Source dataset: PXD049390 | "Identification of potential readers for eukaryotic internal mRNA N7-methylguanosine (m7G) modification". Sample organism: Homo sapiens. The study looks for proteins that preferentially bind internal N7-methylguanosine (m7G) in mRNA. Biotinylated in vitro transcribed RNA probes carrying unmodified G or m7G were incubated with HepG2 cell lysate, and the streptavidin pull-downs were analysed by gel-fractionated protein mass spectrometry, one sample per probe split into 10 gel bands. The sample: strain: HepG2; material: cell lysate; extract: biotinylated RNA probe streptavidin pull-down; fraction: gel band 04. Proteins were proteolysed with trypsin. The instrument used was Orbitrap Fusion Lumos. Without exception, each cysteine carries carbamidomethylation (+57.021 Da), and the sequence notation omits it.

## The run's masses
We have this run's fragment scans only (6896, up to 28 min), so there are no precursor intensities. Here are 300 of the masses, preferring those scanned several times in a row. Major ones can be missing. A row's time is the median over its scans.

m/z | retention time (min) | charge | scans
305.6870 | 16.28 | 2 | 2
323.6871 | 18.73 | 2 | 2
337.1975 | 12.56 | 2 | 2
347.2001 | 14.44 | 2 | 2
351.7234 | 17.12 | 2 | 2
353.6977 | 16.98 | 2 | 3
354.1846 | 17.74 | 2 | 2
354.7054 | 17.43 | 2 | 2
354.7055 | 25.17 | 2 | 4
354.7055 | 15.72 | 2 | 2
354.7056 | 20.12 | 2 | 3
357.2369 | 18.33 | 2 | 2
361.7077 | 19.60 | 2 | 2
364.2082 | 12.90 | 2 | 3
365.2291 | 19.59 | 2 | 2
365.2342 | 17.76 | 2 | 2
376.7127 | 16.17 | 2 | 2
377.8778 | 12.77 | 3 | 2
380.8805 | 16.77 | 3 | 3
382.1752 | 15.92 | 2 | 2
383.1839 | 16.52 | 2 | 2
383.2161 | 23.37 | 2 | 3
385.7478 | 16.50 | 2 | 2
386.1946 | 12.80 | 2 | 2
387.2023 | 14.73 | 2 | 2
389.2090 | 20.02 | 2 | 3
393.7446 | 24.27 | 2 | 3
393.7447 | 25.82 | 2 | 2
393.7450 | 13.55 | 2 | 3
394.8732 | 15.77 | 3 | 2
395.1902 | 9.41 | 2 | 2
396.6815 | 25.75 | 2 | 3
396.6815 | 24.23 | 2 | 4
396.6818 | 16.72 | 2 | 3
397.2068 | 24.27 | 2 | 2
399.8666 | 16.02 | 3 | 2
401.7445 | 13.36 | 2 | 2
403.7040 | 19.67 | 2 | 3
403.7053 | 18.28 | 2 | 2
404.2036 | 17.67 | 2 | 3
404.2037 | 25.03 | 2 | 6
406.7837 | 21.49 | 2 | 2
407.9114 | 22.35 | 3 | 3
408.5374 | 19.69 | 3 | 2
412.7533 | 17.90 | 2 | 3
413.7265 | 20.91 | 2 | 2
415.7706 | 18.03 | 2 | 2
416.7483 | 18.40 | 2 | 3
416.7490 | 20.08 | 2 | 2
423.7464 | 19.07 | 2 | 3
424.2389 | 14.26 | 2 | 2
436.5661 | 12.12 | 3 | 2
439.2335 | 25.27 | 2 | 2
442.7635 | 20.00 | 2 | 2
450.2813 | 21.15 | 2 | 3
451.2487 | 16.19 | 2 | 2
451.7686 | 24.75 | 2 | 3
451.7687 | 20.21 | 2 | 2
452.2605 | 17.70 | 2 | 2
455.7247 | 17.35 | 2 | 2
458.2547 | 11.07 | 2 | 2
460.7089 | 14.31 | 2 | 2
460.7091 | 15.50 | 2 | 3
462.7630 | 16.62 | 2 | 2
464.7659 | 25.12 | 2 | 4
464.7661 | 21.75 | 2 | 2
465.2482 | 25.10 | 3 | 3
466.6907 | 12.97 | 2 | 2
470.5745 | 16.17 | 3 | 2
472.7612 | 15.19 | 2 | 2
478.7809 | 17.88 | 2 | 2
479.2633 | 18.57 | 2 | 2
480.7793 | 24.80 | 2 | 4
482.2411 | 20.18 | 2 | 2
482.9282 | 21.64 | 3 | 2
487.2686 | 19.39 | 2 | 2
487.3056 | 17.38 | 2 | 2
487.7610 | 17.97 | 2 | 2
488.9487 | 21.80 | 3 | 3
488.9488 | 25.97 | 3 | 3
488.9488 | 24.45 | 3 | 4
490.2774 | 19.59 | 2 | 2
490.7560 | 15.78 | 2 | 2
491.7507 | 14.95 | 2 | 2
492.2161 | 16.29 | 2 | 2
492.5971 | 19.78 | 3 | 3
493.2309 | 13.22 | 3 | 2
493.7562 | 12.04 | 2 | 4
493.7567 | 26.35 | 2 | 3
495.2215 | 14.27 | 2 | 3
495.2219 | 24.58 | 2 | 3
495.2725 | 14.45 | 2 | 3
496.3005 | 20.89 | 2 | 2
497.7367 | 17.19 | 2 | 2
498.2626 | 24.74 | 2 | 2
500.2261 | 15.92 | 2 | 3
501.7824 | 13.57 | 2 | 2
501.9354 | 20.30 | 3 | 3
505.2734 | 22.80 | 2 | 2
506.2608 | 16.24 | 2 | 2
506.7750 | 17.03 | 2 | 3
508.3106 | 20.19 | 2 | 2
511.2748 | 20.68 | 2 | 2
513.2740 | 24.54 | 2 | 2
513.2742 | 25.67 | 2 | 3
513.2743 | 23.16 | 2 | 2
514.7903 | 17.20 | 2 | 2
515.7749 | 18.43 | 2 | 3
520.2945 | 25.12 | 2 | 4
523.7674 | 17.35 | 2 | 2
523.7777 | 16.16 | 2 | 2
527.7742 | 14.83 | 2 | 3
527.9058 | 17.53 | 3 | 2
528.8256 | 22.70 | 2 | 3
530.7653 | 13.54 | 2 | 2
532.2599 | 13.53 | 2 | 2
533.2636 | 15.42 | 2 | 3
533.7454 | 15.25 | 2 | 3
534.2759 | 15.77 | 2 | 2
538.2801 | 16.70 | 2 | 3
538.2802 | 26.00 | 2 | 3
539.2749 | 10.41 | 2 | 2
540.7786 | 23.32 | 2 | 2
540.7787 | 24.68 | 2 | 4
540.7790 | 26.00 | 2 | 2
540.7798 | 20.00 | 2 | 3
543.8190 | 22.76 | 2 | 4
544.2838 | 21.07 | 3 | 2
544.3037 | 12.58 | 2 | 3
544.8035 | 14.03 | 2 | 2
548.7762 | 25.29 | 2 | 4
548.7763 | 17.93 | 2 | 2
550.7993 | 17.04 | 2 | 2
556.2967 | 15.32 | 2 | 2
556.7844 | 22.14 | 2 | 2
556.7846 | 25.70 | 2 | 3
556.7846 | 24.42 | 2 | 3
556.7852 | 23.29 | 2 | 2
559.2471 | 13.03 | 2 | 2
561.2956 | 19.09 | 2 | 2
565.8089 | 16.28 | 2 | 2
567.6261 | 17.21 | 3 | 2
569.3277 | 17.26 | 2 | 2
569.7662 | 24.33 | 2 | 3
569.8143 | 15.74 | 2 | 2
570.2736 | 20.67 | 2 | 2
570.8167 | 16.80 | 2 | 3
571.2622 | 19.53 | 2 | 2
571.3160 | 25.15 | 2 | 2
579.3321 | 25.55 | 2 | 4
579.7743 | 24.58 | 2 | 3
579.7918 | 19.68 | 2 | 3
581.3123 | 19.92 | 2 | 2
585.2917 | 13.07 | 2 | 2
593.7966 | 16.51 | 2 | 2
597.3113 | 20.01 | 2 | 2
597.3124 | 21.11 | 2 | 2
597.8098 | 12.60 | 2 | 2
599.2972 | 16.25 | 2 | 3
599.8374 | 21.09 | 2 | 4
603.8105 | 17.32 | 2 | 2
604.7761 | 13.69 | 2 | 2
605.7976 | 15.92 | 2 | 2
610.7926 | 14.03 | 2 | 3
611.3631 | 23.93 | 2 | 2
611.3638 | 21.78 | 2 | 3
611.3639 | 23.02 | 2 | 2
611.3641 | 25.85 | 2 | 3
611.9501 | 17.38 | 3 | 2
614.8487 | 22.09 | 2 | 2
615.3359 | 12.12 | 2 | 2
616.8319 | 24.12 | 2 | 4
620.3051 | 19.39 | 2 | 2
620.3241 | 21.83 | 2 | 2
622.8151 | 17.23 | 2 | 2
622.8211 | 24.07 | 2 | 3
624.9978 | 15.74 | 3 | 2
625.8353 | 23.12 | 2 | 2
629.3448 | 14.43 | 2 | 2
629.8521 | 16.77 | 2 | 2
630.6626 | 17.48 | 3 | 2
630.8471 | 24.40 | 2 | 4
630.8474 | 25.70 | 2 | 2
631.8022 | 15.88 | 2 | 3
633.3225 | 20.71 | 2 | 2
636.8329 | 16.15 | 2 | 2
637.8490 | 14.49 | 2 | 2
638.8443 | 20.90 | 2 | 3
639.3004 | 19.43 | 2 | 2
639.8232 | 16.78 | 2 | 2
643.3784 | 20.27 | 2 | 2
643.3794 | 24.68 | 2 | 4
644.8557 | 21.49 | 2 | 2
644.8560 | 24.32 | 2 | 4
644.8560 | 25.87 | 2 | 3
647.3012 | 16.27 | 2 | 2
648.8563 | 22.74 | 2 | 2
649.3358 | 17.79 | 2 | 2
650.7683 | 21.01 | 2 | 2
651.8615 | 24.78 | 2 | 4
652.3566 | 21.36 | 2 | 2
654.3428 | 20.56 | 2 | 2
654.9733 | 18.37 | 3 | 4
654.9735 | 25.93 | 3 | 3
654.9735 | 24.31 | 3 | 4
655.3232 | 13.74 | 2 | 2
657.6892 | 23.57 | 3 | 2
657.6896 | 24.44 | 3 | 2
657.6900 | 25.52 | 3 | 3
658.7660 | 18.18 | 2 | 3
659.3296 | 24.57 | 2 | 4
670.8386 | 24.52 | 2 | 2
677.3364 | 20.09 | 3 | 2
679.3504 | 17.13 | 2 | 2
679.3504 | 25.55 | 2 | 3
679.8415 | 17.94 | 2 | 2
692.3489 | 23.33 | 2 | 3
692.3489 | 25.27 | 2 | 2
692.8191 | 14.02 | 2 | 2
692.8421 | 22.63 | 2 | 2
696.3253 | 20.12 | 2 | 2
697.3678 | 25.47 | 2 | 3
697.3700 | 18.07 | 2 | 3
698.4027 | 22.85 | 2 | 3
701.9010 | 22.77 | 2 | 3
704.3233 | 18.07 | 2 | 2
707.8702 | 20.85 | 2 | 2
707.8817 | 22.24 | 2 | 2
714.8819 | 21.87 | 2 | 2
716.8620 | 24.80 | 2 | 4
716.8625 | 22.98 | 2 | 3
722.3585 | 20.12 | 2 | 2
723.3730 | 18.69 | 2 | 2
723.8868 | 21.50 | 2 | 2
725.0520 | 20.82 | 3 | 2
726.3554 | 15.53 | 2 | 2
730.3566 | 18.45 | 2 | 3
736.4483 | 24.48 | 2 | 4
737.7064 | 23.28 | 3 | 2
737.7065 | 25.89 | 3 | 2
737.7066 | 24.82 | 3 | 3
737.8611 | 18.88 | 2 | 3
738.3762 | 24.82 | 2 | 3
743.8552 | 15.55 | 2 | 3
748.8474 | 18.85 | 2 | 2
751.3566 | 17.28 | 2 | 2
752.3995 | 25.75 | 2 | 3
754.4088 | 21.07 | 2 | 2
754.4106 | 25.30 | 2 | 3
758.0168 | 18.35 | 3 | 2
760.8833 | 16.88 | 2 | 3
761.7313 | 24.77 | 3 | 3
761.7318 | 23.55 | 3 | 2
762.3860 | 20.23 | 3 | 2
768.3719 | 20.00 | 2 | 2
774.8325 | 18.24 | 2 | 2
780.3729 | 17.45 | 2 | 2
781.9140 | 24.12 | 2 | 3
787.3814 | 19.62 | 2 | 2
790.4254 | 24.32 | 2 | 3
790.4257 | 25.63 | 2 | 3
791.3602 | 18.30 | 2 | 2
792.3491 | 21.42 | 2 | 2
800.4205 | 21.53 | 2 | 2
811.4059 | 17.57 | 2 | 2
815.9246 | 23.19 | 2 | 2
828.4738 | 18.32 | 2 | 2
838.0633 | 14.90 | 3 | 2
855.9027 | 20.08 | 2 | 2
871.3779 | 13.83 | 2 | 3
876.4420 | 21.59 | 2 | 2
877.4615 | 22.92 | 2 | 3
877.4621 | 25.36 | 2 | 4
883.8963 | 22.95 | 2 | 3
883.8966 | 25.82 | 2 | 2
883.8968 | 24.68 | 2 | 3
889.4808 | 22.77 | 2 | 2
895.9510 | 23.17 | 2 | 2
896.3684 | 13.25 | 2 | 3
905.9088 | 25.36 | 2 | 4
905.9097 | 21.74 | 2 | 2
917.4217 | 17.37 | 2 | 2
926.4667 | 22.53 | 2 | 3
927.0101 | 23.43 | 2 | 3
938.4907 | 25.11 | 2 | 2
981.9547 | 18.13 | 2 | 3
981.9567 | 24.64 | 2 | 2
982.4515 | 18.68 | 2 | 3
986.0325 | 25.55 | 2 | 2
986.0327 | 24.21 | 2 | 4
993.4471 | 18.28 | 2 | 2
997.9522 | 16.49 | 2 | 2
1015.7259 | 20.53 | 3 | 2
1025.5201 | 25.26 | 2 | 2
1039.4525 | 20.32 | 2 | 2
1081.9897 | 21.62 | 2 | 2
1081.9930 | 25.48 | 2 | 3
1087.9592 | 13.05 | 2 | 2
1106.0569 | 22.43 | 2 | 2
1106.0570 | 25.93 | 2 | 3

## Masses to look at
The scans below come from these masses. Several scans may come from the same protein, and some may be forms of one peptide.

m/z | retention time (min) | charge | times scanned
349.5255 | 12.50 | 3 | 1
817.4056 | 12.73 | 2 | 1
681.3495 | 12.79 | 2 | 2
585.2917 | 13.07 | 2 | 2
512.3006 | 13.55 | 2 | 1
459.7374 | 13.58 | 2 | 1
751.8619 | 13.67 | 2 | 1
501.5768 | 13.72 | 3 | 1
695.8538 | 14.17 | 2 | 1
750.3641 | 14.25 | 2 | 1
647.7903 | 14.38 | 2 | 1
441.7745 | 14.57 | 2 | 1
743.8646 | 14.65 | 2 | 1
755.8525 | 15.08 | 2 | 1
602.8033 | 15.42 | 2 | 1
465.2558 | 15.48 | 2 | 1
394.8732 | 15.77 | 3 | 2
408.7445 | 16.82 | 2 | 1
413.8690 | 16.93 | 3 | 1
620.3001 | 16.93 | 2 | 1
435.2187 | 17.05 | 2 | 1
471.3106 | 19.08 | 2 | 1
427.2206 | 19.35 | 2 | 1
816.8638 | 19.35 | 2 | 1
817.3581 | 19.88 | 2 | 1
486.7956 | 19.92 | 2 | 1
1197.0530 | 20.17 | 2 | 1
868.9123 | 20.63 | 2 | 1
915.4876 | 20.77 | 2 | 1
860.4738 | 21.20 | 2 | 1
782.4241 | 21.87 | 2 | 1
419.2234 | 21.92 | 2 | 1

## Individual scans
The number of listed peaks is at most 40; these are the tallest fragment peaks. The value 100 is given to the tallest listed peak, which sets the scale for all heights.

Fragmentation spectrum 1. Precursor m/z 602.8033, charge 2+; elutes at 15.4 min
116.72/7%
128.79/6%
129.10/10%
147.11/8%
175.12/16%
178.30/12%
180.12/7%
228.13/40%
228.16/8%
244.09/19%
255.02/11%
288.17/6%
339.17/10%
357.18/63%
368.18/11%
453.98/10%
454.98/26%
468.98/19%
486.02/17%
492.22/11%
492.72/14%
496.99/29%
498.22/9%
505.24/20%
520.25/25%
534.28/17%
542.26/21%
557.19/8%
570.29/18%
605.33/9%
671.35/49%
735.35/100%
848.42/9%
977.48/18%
Candidate sequences:
- INELPSTM[Oxidation]QR	0.90
Identified fragments: 175.12 [y_1], 228.13 [b_2], 244.09 [internal NE], 339.17 [b_3-H2O], 357.18 [b_3], 368.18 [y_6^2+], 671.35 [y_6-CH4SO], 735.35 [y_6], 848.42 [y_7], 977.48 [y_8]

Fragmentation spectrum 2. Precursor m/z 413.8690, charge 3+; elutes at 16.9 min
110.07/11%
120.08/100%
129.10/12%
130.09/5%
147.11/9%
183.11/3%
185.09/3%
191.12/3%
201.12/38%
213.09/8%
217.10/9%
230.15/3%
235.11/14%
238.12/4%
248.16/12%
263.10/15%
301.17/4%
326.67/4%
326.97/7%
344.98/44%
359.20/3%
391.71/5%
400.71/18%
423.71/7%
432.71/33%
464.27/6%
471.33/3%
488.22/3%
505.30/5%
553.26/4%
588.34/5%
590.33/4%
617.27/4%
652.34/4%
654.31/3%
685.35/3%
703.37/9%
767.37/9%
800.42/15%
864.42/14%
Candidate sequences:
- FDLPDM[Oxidation]KETK	0.99
Identified fragments: 120.08 [imm. F], 129.10 [y_1-H2O], 130.09 [y_1-NH3], 147.11 [y_1], 185.09 [internal PD-CO], 213.09 [internal PD], 230.15 [y_2-H2O], 235.11 [a_2], 248.16 [y_2], 263.10 [b_2], 326.67 [y_5^2+], 359.20 [y_3-H2O], 400.71 [y_7-CH4SO^2+], 423.71 [y_7-H2O^2+], 432.71 [y_7^2+], 488.22 [internal PDM[Oxidation]K], 505.30 [y_4], 588.34 [y_5-CH4SO], 652.34 [y_5], 703.37 [y_6-CH4SO], 767.37 [y_6], 800.42 [y_7-CH4SO], 864.42 [y_7]

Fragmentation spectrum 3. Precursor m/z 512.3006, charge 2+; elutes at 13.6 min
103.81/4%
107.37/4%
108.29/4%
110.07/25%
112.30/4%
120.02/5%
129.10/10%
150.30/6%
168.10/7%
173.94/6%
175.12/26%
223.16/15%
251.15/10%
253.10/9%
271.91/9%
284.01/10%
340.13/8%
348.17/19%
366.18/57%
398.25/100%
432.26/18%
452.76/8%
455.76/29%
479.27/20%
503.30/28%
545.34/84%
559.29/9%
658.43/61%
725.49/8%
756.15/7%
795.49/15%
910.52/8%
Candidate sequences:
- LDHIIKER	0.99
Identified fragments: 110.07 [imm. H], 175.12 [y_1], 223.16 [internal HI-CO], 251.15 [internal HI], 253.10 [internal DH], 348.17 [b_3-H2O], 366.18 [b_3], 398.25 [y_6^2+], 432.26 [y_3], 455.76 [y_7^2+], 479.27 [b_4], 503.30 [precursor-H2O^2+], 545.34 [y_4], 658.43 [y_5], 795.49 [y_6], 910.52 [y_7]

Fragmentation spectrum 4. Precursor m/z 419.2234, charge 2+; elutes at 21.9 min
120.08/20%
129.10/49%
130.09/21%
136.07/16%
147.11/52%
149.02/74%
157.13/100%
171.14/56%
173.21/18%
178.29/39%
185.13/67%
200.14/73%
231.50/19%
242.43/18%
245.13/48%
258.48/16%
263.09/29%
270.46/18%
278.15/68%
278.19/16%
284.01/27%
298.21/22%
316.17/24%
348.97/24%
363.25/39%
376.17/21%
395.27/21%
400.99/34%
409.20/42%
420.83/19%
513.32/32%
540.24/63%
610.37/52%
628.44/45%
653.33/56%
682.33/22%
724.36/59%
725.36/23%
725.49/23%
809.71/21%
Candidate sequences:
- LAIMMMK	0.99
Identified fragments: 129.10 [y_1-H2O], 130.09 [y_1-NH3], 147.11 [y_1], 157.13 [a_2], 185.13 [b_2], 278.15 [y_2], 298.21 [b_3], 316.17 [internal AIM], 376.17 [internal IMM], 409.20 [y_3], 540.24 [y_4], 653.33 [y_5], 724.36 [y_6]

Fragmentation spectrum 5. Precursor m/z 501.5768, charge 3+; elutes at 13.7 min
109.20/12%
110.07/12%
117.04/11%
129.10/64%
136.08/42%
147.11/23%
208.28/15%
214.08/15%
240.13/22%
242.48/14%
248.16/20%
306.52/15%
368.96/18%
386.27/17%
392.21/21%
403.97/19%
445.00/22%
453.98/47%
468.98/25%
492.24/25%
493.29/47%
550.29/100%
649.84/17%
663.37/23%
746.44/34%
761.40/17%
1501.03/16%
Candidate sequences:
- M[Oxidation]GQKEYSIGTGSTK	0.90
Identified fragments: 129.10 [y_1-H2O], 136.08 [imm. Y], 147.11 [y_1], 248.16 [y_2], 392.21 [y_4], 550.29 [y_6], 649.84 [y_12^2+], 663.37 [y_7]

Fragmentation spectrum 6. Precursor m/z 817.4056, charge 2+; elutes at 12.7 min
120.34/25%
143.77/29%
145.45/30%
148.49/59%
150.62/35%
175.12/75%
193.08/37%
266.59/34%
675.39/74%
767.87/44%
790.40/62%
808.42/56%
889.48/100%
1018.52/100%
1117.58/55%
Candidate sequences:
- VGGTSDVEVN[Deamidated]EKKDR	0.95
Identified fragments: 175.12 [y_1], 675.39 [y_5], 767.87 [y_14^2+], 790.40 [y_6], 889.48 [y_7], 1018.52 [y_8], 1117.58 [y_9]

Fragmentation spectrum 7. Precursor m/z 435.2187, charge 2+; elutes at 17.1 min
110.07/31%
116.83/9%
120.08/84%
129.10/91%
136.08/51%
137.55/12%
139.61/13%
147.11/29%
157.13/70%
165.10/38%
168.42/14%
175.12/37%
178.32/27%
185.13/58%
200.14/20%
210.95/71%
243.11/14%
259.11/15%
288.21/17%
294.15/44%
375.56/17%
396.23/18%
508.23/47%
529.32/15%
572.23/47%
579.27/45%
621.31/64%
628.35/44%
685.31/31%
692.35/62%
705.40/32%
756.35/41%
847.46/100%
Relative to scan 4, this peptide measures about 31.99 Da heavier. The peaks in common include that scan's b_2 and y_1. Shifted by that mass: that scan's y_4 to 572.23, y_5 to 685.31, y_6 to 756.35.
Candidate sequences:
- LAIMM[Oxidation]M[Oxidation]K	0.65
- LAIM[Oxidation]MM[Oxidation]K	0.30
Identified fragments (best match): 129.10 [y_1-H2O], 147.11 [y_1], 157.13 [a_2], 185.13 [b_2], 294.15 [y_2], 508.23 [y_4-CH4SO], 572.23 [y_4], 621.31 [y_5-CH4SO], 685.31 [y_5], 692.35 [y_6-CH4SO], 756.35 [y_6]

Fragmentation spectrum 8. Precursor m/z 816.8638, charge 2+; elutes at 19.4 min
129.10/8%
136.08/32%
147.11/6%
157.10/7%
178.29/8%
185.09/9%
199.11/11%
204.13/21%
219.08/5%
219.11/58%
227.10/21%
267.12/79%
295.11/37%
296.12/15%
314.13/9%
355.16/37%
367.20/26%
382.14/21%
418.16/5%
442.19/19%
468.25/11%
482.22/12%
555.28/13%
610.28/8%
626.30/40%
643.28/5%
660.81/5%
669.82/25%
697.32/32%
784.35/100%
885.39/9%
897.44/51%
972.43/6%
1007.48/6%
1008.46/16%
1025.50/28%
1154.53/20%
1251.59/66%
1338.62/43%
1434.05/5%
Candidate sequences:
- YMSPEQISSQDYGK	0.99
Identified fragments: 129.10 [y_1-H2O], 136.08 [imm. Y], 147.11 [y_1], 157.10 [internal SP-CO], 185.09 [internal SP], 199.11 [internal PE-CO], 204.13 [y_2], 219.08 [internal MS], 227.10 [internal PE], 267.12 [a_2], 295.11 [b_2], 296.12 [internal SPE-H2O], 314.13 [internal SPE], 355.16 [internal PEQ], 367.20 [y_3], 382.14 [b_3], 418.16 [internal SSQD], 442.19 [internal SPEQ], 468.25 [internal PEQI], 482.22 [y_4], 555.28 [internal PEQIS], 610.28 [y_5], 626.30 [y_11^2+], 660.81 [y_12-H2O^2+], 669.82 [y_12^2+], 697.32 [y_6], 784.35 [y_7], 897.44 [y_8], 1007.48 [y_9-H2O], 1008.46 [y_9-NH3], 1025.50 [y_9], 1154.53 [y_10], 1251.59 [y_11], 1338.62 [y_12]

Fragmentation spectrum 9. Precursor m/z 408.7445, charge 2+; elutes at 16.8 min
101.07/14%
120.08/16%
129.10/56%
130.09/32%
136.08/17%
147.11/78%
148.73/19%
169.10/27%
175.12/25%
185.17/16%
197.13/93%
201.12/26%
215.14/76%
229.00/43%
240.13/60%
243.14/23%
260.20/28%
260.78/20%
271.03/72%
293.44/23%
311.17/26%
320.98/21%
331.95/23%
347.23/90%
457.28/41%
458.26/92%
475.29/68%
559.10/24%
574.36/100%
Candidate sequences:
- ELVQSLK	0.95
Identified fragments: 101.07 [imm. Q], 129.10 [y_1-H2O], 130.09 [y_1-NH3], 147.11 [y_1], 201.12 [internal SL], 215.14 [a_2], 243.14 [b_2], 260.20 [y_2], 347.23 [y_3], 457.28 [y_4-H2O], 458.26 [y_4-NH3], 475.29 [y_4], 574.36 [y_5]

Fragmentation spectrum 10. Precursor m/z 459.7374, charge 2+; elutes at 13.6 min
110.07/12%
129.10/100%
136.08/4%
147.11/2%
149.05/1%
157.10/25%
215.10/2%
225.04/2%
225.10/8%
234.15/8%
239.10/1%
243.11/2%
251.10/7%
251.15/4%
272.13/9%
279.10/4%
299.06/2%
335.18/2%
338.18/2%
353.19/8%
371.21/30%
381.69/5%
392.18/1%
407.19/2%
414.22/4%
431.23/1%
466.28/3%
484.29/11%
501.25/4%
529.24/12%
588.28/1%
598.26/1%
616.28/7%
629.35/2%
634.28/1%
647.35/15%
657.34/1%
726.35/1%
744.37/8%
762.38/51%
Candidate sequences:
- GVDYIHSK	0.99
Identified fragments: 110.07 [imm. H], 129.10 [a_2], 136.08 [imm. Y], 147.11 [y_1], 157.10 [b_2], 215.10 [internal VD], 225.10 [internal HS], 234.15 [y_2], 251.10 [internal DY-CO], 251.15 [internal IH], 272.13 [b_3], 279.10 [internal DY], 338.18 [internal IHS], 353.19 [y_3-H2O], 371.21 [y_3], 381.69 [y_6^2+], 392.18 [internal DYI], 414.22 [internal YIH], 431.23 [y_7^2+], 466.28 [y_4-H2O], 484.29 [y_4], 501.25 [internal YIHS], 529.24 [internal DYIH], 629.35 [y_5-H2O], 647.35 [y_5], 744.37 [y_6-H2O], 762.38 [y_6]

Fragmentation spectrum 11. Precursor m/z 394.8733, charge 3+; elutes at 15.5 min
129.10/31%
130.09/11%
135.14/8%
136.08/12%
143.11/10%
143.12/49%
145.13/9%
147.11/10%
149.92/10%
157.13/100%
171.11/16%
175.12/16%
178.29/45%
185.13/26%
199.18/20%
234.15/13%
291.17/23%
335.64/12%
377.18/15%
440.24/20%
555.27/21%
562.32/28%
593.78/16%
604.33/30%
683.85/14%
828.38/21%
Candidate sequences: unidentified

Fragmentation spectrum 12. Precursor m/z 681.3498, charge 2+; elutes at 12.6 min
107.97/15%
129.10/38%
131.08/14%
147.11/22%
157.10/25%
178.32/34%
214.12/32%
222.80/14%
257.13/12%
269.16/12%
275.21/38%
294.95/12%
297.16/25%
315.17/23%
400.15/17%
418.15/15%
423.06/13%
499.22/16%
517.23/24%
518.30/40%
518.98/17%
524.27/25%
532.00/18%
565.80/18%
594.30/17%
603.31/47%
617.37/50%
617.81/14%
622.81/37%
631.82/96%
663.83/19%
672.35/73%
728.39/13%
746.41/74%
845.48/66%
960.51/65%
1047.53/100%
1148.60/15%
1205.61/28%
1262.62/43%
Compared with scan 6, this peptide measures about 272.11 Da lighter. Moved by the same mass, divided by the ion's charge: that scan's y_6 to 518.30 (y_4 here), y_7 to 617.37 (y_5 here), y_8 to 746.41 (y_6 here), y_9 to 845.48 (y_7 here), y_14^2+ to 631.82 (y_12^2+ here).
Candidate sequences:
- VGGTSDVEVNEKK	0.99
Identified fragments: 129.10 [a_2], 147.11 [y_1], 157.10 [b_2], 214.12 [b_3], 275.21 [y_2], 297.16 [b_4-H2O], 315.17 [b_4], 499.22 [b_6-H2O], 517.23 [b_6], 518.30 [y_4], 524.27 [y_9^2+], 565.80 [y_10-H2O^2+], 594.30 [y_11-H2O^2+], 603.31 [y_11^2+], 617.37 [y_5], 622.81 [y_12-H2O^2+], 631.82 [y_12^2+], 672.35 [precursor-H2O^2+], 728.39 [y_6-H2O], 746.41 [y_6], 845.48 [y_7], 960.51 [y_8], 1047.53 [y_9], 1148.60 [y_10], 1205.61 [y_11], 1262.62 [y_12]

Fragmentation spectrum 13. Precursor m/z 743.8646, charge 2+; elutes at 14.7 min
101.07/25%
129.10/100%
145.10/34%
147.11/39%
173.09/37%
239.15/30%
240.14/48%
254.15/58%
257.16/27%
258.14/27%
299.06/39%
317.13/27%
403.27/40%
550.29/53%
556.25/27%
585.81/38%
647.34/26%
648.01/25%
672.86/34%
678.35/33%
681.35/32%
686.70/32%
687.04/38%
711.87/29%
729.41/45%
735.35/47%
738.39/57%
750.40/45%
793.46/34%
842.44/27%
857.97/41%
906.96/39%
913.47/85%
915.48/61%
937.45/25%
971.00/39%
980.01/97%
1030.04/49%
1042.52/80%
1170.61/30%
Candidate sequences:
- MGQKEYSIGTGSTK	0.99
Identified fragments: 101.07 [imm. Q], 129.10 [y_1-H2O], 147.11 [y_1], 240.14 [internal SIG-H2O], 258.14 [internal SIG], 317.13 [b_3], 550.29 [y_6], 585.81 [y_11^2+], 678.35 [y_13^2+], 735.35 [precursor-NH3^2+], 750.40 [y_8], 913.47 [y_9], 937.45 [b_8], 1042.52 [y_10], 1170.61 [y_11]

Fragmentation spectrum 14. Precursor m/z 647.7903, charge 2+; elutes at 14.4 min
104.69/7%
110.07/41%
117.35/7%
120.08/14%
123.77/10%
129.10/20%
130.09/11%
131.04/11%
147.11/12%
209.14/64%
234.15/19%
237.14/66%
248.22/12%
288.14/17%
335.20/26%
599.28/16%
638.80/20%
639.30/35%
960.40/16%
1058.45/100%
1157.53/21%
Candidate sequences:
- HVCDTAFETSK	0.99
Identified fragments: 110.07 [imm. H], 120.08 [imm. F], 129.10 [y_1-H2O], 130.09 [y_1-NH3], 147.11 [y_1], 209.14 [a_2], 234.15 [y_2], 237.14 [b_2], 335.20 [y_3], 638.80 [precursor-H2O^2+], 960.40 [b_8], 1058.45 [y_9], 1157.53 [y_10]

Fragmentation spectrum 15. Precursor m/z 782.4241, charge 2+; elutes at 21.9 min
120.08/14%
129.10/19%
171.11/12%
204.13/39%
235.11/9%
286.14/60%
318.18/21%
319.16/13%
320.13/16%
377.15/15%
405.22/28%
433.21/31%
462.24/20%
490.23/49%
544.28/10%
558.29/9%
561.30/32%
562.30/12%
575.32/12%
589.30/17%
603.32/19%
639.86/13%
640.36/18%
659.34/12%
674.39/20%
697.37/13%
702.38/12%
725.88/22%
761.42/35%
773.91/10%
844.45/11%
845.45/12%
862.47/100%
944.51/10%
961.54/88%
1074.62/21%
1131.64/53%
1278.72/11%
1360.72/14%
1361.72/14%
Candidate sequences:
- IGDFGLVTSLKNDGK	0.99
Identified fragments: 120.08 [imm. F], 129.10 [y_1-H2O], 171.11 [b_2], 204.13 [y_2], 286.14 [b_3], 318.18 [internal FGL], 319.16 [y_3], 320.13 [internal GDF], 377.15 [internal GDFG], 405.22 [a_4], 433.21 [b_4], 462.24 [a_5], 490.23 [b_5], 561.30 [y_5], 575.32 [a_6], 603.32 [b_6], 639.86 [y_12^2+], 640.36 [y_12^2+ 13C], 674.39 [y_6], 697.37 [y_13^2+], 702.38 [b_7], 725.88 [y_14^2+], 761.42 [y_7], 773.91 [precursor-NH3^2+], 844.45 [y_8-H2O], 845.45 [y_8-NH3], 862.47 [y_8], 944.51 [y_9-NH3], 961.54 [y_9], 1074.62 [y_10], 1131.64 [b_11], 1278.72 [y_12], 1360.72 [b_13], 1361.72 [b_13 13C]

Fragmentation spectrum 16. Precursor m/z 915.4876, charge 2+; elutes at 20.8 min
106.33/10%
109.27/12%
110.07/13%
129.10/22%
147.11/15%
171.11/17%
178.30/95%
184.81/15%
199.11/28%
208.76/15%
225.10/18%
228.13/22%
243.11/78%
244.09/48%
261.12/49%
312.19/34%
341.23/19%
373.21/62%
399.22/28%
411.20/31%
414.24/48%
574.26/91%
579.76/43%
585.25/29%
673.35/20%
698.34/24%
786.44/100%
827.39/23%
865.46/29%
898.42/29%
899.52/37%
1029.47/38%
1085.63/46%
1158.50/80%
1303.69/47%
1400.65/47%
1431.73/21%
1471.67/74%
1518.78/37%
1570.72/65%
Candidate sequences:
- TPLSQSMSVLPTSKPEK	0.99
Identified fragments: 129.10 [y_1-H2O], 147.11 [y_1], 171.11 [a_2], 199.11 [b_2], 312.19 [b_3], 373.21 [y_3], 399.22 [b_4], 414.24 [internal PTSK], 786.44 [y_7], 899.52 [y_8], 1085.63 [y_10], 1303.69 [y_12], 1431.73 [y_13], 1518.78 [y_14]

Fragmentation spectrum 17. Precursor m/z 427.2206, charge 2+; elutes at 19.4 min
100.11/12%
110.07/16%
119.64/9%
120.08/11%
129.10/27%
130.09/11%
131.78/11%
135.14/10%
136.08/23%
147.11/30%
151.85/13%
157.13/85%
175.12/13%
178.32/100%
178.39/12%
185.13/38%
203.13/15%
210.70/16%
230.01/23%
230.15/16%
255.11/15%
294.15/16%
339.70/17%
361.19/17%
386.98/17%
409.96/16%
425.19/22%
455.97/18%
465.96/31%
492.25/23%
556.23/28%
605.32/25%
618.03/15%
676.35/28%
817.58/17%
Against scan 4, the neutral mass is about 15.99 Da heavier. Shared peaks include that scan's b_2 and y_1. Moved by the same mass: that scan's y_2 to 294.15, y_3 to 425.19, y_4 to 556.23.
Candidate sequences:
- LAIMMM[Oxidation]K	0.90
- LAIMM[Oxidation]MK	0.05
Identified fragments (best match): 129.10 [y_1-H2O], 130.09 [y_1-NH3], 147.11 [y_1], 157.13 [a_2], 185.13 [b_2], 230.15 [y_2-CH4SO], 294.15 [y_2], 361.19 [y_3-CH4SO], 425.19 [y_3], 556.23 [y_4], 605.32 [y_5-CH4SO]

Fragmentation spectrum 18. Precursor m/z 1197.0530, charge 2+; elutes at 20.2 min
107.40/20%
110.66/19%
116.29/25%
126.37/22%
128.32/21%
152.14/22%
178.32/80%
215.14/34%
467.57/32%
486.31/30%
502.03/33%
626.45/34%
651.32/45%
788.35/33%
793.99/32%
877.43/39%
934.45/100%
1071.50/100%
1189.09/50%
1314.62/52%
Candidate sequences:
- LTVNYEQCASGVHGPEGFHYK	0.90
Identified fragments: 215.14 [b_2], 651.32 [y_5], 877.43 [y_7], 934.45 [y_8], 1071.50 [y_9], 1314.62 [y_12]

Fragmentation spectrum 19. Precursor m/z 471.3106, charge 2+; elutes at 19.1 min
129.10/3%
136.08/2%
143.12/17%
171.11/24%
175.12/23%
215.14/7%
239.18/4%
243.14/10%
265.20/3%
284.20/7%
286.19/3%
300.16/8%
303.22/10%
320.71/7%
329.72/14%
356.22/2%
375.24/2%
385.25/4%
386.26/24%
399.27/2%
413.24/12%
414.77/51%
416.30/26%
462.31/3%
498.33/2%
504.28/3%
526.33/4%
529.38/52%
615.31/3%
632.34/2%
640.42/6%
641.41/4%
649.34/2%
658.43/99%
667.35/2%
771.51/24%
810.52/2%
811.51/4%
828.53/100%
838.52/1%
Candidate sequences:
- IGIEIIKR	0.95
Identified fragments: 143.12 [a_2], 171.11 [b_2], 175.12 [y_1], 215.14 [internal IE-CO], 243.14 [internal IE], 265.20 [y_4^2+], 284.20 [b_3], 286.19 [y_2-NH3], 300.16 [internal GIE], 303.22 [y_2], 320.71 [y_5-H2O^2+], 329.72 [y_5^2+], 356.22 [internal IEI], 385.25 [a_4], 386.26 [y_6^2+], 399.27 [y_3-NH3], 413.24 [b_4], 414.77 [y_7^2+], 416.30 [y_3], 462.31 [precursor-H2O^2+], 498.33 [a_5], 526.33 [b_5], 529.38 [y_4], 640.42 [y_5-H2O], 658.43 [y_5], 771.51 [y_6], 810.52 [y_7-H2O], 811.51 [y_7-NH3], 828.53 [y_7]

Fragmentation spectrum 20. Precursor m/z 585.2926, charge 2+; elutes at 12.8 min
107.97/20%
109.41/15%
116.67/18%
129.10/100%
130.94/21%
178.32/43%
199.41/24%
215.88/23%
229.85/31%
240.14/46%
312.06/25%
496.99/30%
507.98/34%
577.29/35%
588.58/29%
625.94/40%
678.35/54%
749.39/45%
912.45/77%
Candidate sequences:
- EKYATSVSER	0.90
Identified fragments: 240.14 [b_2-H2O], 577.29 [y_5], 678.35 [y_6], 749.39 [y_7], 912.45 [y_8]

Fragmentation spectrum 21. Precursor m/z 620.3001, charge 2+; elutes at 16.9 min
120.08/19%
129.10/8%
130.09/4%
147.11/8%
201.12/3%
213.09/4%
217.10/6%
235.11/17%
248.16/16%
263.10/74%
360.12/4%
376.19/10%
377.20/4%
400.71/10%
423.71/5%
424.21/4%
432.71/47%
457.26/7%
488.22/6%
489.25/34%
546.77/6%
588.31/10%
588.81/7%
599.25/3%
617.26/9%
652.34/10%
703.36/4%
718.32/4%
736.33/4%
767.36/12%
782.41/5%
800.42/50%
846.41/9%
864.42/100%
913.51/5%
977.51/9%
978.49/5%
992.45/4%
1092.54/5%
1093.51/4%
Same neutral mass as scan 2, at another charge and at about the same time. Recurring here: that scan's b_2, y_1, y_2, y_5, y_6, y_7 and y_7^2+.
Candidate sequences:
- FDLPDM[Oxidation]KETK	0.99
Identified fragments: 120.08 [imm. F], 129.10 [y_1-H2O], 130.09 [y_1-NH3], 147.11 [y_1], 213.09 [internal PD], 235.11 [a_2], 248.16 [y_2], 263.10 [b_2], 360.12 [internal PDM[Oxidation]], 376.19 [b_3], 377.20 [y_3], 400.71 [y_7-CH4SO^2+], 423.71 [y_7-H2O^2+], 432.71 [y_7^2+], 457.26 [y_8-CH4SO^2+], 488.22 [internal PDM[Oxidation]K], 489.25 [y_8^2+], 546.77 [y_9^2+], 617.26 [internal PDM[Oxidation]KE], 652.34 [y_5], 703.36 [y_6-CH4SO], 718.32 [internal PDM[Oxidation]KET], 767.36 [y_6], 800.42 [y_7-CH4SO], 846.41 [y_7-H2O], 864.42 [y_7], 913.51 [y_8-CH4SO], 977.51 [y_8], 992.45 [b_8], 1092.54 [y_9]

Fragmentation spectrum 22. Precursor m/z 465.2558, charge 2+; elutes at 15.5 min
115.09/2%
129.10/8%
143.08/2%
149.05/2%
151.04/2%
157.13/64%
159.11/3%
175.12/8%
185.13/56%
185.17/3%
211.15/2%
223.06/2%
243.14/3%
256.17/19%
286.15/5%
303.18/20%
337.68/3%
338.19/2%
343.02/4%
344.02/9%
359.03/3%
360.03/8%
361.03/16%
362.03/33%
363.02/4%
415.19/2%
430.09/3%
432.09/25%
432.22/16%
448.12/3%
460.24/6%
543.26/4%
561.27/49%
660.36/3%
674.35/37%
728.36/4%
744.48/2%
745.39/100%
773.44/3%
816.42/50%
Candidate sequences:
- LAALEEQR	0.99
Identified fragments: 115.09 [internal AA-CO], 143.08 [internal AA], 157.13 [a_2], 175.12 [y_1], 185.13 [b_2], 243.14 [internal LE], 256.17 [b_3], 286.15 [y_2-NH3], 303.18 [y_2], 337.68 [y_5^2+], 415.19 [y_3-NH3], 432.22 [y_3], 561.27 [y_4], 674.35 [y_5], 728.36 [y_6-NH3], 745.39 [y_6], 816.42 [y_7]

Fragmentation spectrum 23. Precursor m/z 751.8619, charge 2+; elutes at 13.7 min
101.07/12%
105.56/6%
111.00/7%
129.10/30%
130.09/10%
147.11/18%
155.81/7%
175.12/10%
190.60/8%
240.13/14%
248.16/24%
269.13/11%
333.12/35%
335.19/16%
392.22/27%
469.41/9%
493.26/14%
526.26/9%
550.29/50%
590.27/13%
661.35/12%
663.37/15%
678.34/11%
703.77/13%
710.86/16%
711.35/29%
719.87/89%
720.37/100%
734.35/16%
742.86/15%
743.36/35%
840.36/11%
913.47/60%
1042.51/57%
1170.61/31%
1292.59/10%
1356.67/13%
Same neutral mass as scan 5, in a different charge state and at about the same time. Recurring here: that scan's y_1, y_2, y_4, y_6 and y_7.
Candidate sequences:
- M[Oxidation]GQKEYSIGTGSTK	0.99
Identified fragments: 101.07 [imm. Q], 129.10 [y_1-H2O], 130.09 [y_1-NH3], 147.11 [y_1], 248.16 [y_2], 269.13 [b_3-CH4SO], 333.12 [b_3], 335.19 [y_3], 392.22 [y_4], 493.26 [y_5], 550.29 [y_6], 590.27 [b_5], 663.37 [y_7], 678.34 [y_13^2+], 719.87 [precursor-CH4SO^2+], 720.37 [precursor-CH4SO^2+ 13C], 742.86 [precursor-H2O^2+], 743.36 [precursor-NH3^2+], 840.36 [b_7], 913.47 [y_9], 1042.51 [y_10], 1170.61 [y_11]

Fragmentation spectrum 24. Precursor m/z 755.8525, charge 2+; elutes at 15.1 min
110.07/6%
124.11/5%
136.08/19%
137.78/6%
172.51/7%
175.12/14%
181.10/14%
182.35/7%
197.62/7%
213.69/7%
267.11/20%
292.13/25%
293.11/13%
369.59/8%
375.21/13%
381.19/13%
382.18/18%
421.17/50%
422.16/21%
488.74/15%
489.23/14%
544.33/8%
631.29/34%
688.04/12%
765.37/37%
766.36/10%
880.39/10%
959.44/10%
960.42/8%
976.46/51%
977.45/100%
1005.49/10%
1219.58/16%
Candidate sequences:
- YQELPN[Deamidated]SGPPHDR	0.98
Identified fragments: 110.07 [imm. H], 136.08 [imm. Y], 175.12 [y_1], 292.13 [b_2], 421.17 [b_3], 489.23 [y_9^2+], 765.37 [y_7], 880.39 [y_8], 959.44 [y_9-H2O], 960.42 [y_9-NH3], 977.45 [y_9], 1219.58 [y_11]

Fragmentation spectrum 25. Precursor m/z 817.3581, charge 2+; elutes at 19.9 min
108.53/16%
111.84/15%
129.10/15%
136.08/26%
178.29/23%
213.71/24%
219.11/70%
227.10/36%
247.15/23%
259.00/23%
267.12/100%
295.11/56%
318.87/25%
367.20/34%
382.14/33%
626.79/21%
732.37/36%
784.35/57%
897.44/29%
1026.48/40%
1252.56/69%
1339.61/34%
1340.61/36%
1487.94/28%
Against scan 8, this peptide measures about 0.99 Da heavier. The peaks in common include scan 8's b_2, b_3, y_3, y_7 and y_8. Shifted by that mass, divided by the ion's charge: that scan's y_9 to 1026.48, y_11 to 1252.56, y_11^2+ to 626.79, y_12 to 1339.61.
Candidate sequences:
- YMSPEQ[Deamidated]ISSQDYGK	0.90
Identified fragments: 129.10 [y_1-H2O], 136.08 [imm. Y], 227.10 [internal PE], 267.12 [a_2], 295.11 [b_2], 367.20 [y_3], 382.14 [b_3], 626.79 [y_11^2+], 784.35 [y_7], 897.44 [y_8], 1026.48 [y_9], 1252.56 [y_11], 1339.61 [y_12], 1340.61 [y_12 13C]

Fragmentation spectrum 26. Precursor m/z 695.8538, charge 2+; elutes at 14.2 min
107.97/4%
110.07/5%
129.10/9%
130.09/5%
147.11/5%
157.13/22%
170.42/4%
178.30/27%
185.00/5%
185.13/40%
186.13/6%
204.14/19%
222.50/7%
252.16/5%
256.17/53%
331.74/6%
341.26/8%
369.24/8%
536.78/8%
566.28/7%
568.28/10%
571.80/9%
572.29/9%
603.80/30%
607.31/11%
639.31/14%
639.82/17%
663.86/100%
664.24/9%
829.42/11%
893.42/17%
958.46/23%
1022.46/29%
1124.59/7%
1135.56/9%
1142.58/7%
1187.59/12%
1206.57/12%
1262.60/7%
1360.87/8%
Against scan 22, this peptide measures about 461.20 Da heavier. Recurring here: scan 22's b_2 and b_3. Shifted by that mass, divided by the ion's charge: that scan's y_3 to 893.42 (y_7 here), y_4 to 1022.46 (y_8 here), y_5 to 1135.56 (y_9 here), y_5^2+ to 568.28 (y_9^2+ here), y_6 to 1206.57 (y_10 here).
Candidate sequences:
- LAALEEQRM[Oxidation]EGK	0.99
Identified fragments: 129.10 [y_1-H2O], 130.09 [y_1-NH3], 147.11 [y_1], 157.13 [a_2], 185.13 [b_2], 204.14 [y_2], 256.17 [b_3], 568.28 [y_9^2+], 571.80 [y_10-CH4SO^2+], 603.80 [y_10^2+], 607.31 [y_11-CH4SO^2+], 639.31 [y_11^2+], 639.82 [y_11^2+ 13C], 663.86 [precursor-CH4SO^2+], 829.42 [y_7-CH4SO], 893.42 [y_7], 958.46 [y_8-CH4SO], 1022.46 [y_8], 1135.56 [y_9], 1142.58 [y_10-CH4SO], 1187.59 [b_10], 1206.57 [y_10]

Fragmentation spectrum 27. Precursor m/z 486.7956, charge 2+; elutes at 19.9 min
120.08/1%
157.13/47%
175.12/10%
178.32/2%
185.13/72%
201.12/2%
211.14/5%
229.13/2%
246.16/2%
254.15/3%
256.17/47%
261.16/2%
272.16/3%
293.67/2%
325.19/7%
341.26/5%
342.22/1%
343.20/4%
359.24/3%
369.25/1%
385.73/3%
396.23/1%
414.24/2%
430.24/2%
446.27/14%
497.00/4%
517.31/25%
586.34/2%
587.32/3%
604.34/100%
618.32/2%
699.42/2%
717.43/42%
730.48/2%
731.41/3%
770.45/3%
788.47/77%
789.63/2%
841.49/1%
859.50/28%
Candidate sequences:
- LAALSASLAR	0.99
Identified fragments: 157.13 [a_2], 175.12 [y_1], 185.13 [b_2], 201.12 [internal LS], 229.13 [y_2-NH3], 246.16 [y_2], 254.15 [internal ALS-H2O], 256.17 [b_3], 272.16 [internal ALS], 293.67 [y_6-H2O^2+], 341.26 [a_4], 342.22 [y_3-NH3], 343.20 [internal AALS], 359.24 [y_3], 369.25 [b_4], 385.73 [y_8-H2O^2+], 446.27 [y_4], 517.31 [y_5], 587.32 [y_6-NH3], 604.34 [y_6], 699.42 [y_7-H2O], 717.43 [y_7], 770.45 [y_8-H2O], 788.47 [y_8], 841.49 [y_9-H2O], 859.50 [y_9]

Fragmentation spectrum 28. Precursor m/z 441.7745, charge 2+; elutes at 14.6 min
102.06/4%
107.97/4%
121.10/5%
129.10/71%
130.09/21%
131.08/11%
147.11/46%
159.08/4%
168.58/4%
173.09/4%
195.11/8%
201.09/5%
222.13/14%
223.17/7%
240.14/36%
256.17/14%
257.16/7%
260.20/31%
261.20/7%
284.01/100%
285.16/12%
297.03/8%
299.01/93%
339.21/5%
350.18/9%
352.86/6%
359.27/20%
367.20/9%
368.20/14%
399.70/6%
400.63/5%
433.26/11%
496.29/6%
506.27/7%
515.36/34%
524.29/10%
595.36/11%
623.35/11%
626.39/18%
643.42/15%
Candidate sequences:
- [Gln->pyro-Glu]-QKQGVVLK	0.99
Identified fragments: 129.10 [y_1-H2O], 130.09 [y_1-NH3], 147.11 [y_1], 222.13 [b_2-H2O], 240.14 [b_2], 256.17 [internal GVV], 257.16 [internal KQ], 260.20 [y_2], 285.16 [internal QGV], 350.18 [b_3-H2O], 359.27 [y_3], 368.20 [b_3], 433.26 [precursor-NH3^2+], 496.29 [a_5], 506.27 [b_5-H2O], 515.36 [y_5], 524.29 [b_5], 595.36 [a_6], 623.35 [b_6], 626.39 [y_6-NH3], 643.42 [y_6]

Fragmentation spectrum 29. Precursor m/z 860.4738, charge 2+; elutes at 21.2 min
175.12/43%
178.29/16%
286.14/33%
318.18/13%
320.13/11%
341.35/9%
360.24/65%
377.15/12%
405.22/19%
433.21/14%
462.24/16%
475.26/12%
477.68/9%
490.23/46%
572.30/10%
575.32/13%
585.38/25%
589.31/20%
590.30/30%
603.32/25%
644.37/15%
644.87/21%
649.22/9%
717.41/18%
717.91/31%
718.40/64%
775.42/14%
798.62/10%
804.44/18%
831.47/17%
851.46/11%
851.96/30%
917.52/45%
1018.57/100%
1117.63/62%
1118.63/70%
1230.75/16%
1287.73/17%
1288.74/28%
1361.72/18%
Compared with scan 15, the neutral mass is about 156.10 Da heavier. Shared peaks include scan 15's b_3, b_4, b_5 and b_6. Shifted by that mass: that scan's y_2 to 360.24 (y_3 here), y_3 to 475.26 (y_4 here), y_5 to 717.41 (y_6 here), y_7 to 917.52 (y_8 here), y_8 to 1018.57 (y_9 here).
Candidate sequences:
- IGDFGLVTSLKNDGKR	0.99
Identified fragments: 175.12 [y_1], 286.14 [b_3], 318.18 [internal FGL], 320.13 [internal GDF], 360.24 [y_3], 377.15 [internal GDFG], 405.22 [a_4], 433.21 [b_4], 462.24 [a_5], 475.26 [y_4], 490.23 [b_5], 575.32 [a_6], 589.31 [y_5], 603.32 [b_6], 644.37 [y_12^2+], 644.87 [y_12^2+ 13C], 717.41 [y_6], 717.91 [y_13^2+], 775.42 [y_14^2+], 851.46 [precursor-H2O^2+], 851.96 [precursor-NH3^2+], 917.52 [y_8], 1018.57 [y_9], 1117.63 [y_10], 1118.63 [y_10 13C], 1287.73 [y_12]

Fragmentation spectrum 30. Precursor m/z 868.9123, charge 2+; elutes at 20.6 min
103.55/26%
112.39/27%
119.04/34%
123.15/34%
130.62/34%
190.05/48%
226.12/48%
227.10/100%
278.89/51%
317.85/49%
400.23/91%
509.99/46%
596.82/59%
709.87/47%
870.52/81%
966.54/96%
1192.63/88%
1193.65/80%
Candidate sequences:
- [Acetyl]-M[Oxidation]EPEPEPAAVEVPAGR	0.90
Identified fragments: 190.05 [b_1], 226.12 [internal PAG], 227.10 [internal EP], 400.23 [y_4], 596.82 [y_12^2+], 709.87 [y_14^2+], 966.54 [y_10], 1192.63 [y_12]

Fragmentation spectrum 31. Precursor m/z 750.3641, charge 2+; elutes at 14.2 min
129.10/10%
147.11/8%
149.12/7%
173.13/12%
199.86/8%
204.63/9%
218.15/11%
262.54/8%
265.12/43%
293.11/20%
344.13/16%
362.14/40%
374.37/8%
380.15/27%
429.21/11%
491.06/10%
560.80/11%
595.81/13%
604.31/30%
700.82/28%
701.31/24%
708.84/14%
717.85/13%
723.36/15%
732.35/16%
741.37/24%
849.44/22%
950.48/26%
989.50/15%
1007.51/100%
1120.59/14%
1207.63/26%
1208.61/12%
Candidate sequences:
- EYSIGTGSTKQ[Deamidated]EAK	0.90
Identified fragments: 129.10 [y_1-H2O], 147.11 [y_1], 218.15 [y_2], 265.12 [a_2], 293.11 [b_2], 362.14 [b_3-H2O], 380.15 [b_3], 560.80 [y_11^2+], 595.81 [y_12-NH3^2+], 604.31 [y_12^2+], 741.37 [precursor-H2O^2+], 849.44 [y_8], 950.48 [y_9], 989.50 [y_10-H2O], 1007.51 [y_10], 1120.59 [y_11], 1207.63 [y_12]

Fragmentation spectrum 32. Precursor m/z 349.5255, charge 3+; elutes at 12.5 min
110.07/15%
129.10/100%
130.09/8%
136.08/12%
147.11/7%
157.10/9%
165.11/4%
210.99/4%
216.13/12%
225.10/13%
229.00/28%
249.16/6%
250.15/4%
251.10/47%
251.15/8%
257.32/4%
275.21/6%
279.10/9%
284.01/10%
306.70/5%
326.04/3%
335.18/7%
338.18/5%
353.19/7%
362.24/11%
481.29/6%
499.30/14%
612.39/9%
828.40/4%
Relative to scan 10, this peptide measures about 128.09 Da heavier. Shared peaks include scan 10's b_2 and y_1. Moved by the same mass: scan 10's y_2 to 362.24 (y_3 here), y_3 to 499.30 (y_4 here), y_4 to 612.39 (y_5 here).
Candidate sequences:
- GVDYIHSKK	0.99
Identified fragments: 110.07 [imm. H], 129.10 [a_2], 130.09 [y_1-NH3], 136.08 [imm. Y], 147.11 [y_1], 157.10 [b_2], 216.13 [internal SK], 225.10 [internal HS], 250.15 [y_4^2+], 251.10 [internal DY-CO], 251.15 [internal IH], 275.21 [y_2], 279.10 [internal DY], 306.70 [y_5^2+], 335.18 [internal HSK-H2O], 338.18 [internal IHS], 353.19 [internal HSK], 362.24 [y_3], 481.29 [y_4-H2O], 499.30 [y_4], 612.39 [y_5]

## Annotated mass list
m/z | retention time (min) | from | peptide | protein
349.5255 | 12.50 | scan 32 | GVDYIHSKK | EIF2AK2
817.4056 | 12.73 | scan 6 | VGGTSDVEVN[Deamidated]EKKDR | HSPD1
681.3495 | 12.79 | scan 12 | VGGTSDVEVNEKK | HSPD1
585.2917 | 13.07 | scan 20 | EKYATSVSER | RAB11FIP1
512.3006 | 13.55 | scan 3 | LDHIIKER | PES1
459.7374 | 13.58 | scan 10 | GVDYIHSK | EIF2AK2
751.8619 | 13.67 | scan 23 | M[Oxidation]GQKEYSIGTGSTK | EIF2AK2
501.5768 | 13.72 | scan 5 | M[Oxidation]GQKEYSIGTGSTK | EIF2AK2
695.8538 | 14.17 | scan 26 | LAALEEQRM[Oxidation]EGK | PES1
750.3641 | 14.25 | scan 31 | EYSIGTGSTKQ[Deamidated]EAK | EIF2AK2
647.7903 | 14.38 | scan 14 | HVCDTAFETSK | EIF2AK2
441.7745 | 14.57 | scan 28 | [Gln->pyro-Glu]-QKQGVVLK | EIF2AK2
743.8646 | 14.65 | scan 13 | MGQKEYSIGTGSTK | EIF2AK2
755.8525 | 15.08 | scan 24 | YQELPN[Deamidated]SGPPHDR | EIF2AK2
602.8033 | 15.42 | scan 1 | INELPSTM[Oxidation]QR | NUMB
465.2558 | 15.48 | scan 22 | LAALEEQR | PES1
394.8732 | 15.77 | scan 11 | unassigned | -
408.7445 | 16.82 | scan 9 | ELVQSLK | P4HA2 (or a close relative)
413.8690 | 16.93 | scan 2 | FDLPDM[Oxidation]KETK | EIF2AK2
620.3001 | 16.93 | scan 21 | FDLPDM[Oxidation]KETK | EIF2AK2
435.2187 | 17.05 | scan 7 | LAIMM[Oxidation]M[Oxidation]K (site uncertain) | PES1
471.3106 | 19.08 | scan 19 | IGIEIIKR | HSPD1
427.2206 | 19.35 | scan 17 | LAIMMM[Oxidation]K (site uncertain) | PES1
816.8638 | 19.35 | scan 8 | YMSPEQISSQDYGK | EIF2AK2
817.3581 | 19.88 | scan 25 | YMSPEQ[Deamidated]ISSQDYGK | EIF2AK2
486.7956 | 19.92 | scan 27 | LAALSASLAR | PES1
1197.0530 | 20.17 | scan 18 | LTVNYEQCASGVHGPEGFHYK | EIF2AK2
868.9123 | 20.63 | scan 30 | [Acetyl]-M[Oxidation]EPEPEPAAVEVPAGR | TSEN54
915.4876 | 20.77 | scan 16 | TPLSQSMSVLPTSKPEK | RAB11FIP1
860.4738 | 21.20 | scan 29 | IGDFGLVTSLKNDGKR | EIF2AK2
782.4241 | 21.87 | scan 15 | IGDFGLVTSLKNDGK | EIF2AK2
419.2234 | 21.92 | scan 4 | LAIMMMK | PES1

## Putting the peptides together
- Scans 2, 5, 8, 10, 13, 14, 15, 18, 21, 23, 24, 25, 28, 29, 31 and 32: 12 peptides of Interferon-induced, double-stranded RNA-activated protein kinase (EIF2AK2, P19525). These scans cover residues 19-39, 114-134, 137-154, 247-256, 401-409, 430-445, 454-467 and 483-493 of its 551 residues.
- Scans 3, 4, 7, 17, 22, 26 and 27: 5 peptides of Pescadillo homolog (PES1, O00541). These scans cover residues 116-123, 276-285, 496-507 and 535-541 of its 588 residues.
- Scans 6, 12 and 19: 3 peptides of 60 kDa heat shock protein, mitochondrial (HSPD1, P10809). These scans cover residues 406-420 and 463-470 of its 573 residues.
- Scans 16 and 20: 2 peptides of Rab11 family-interacting protein 1 (RAB11FIP1, Q6WKZ4). These scans cover residues 50-59 and 229-245 of its 1283 residues.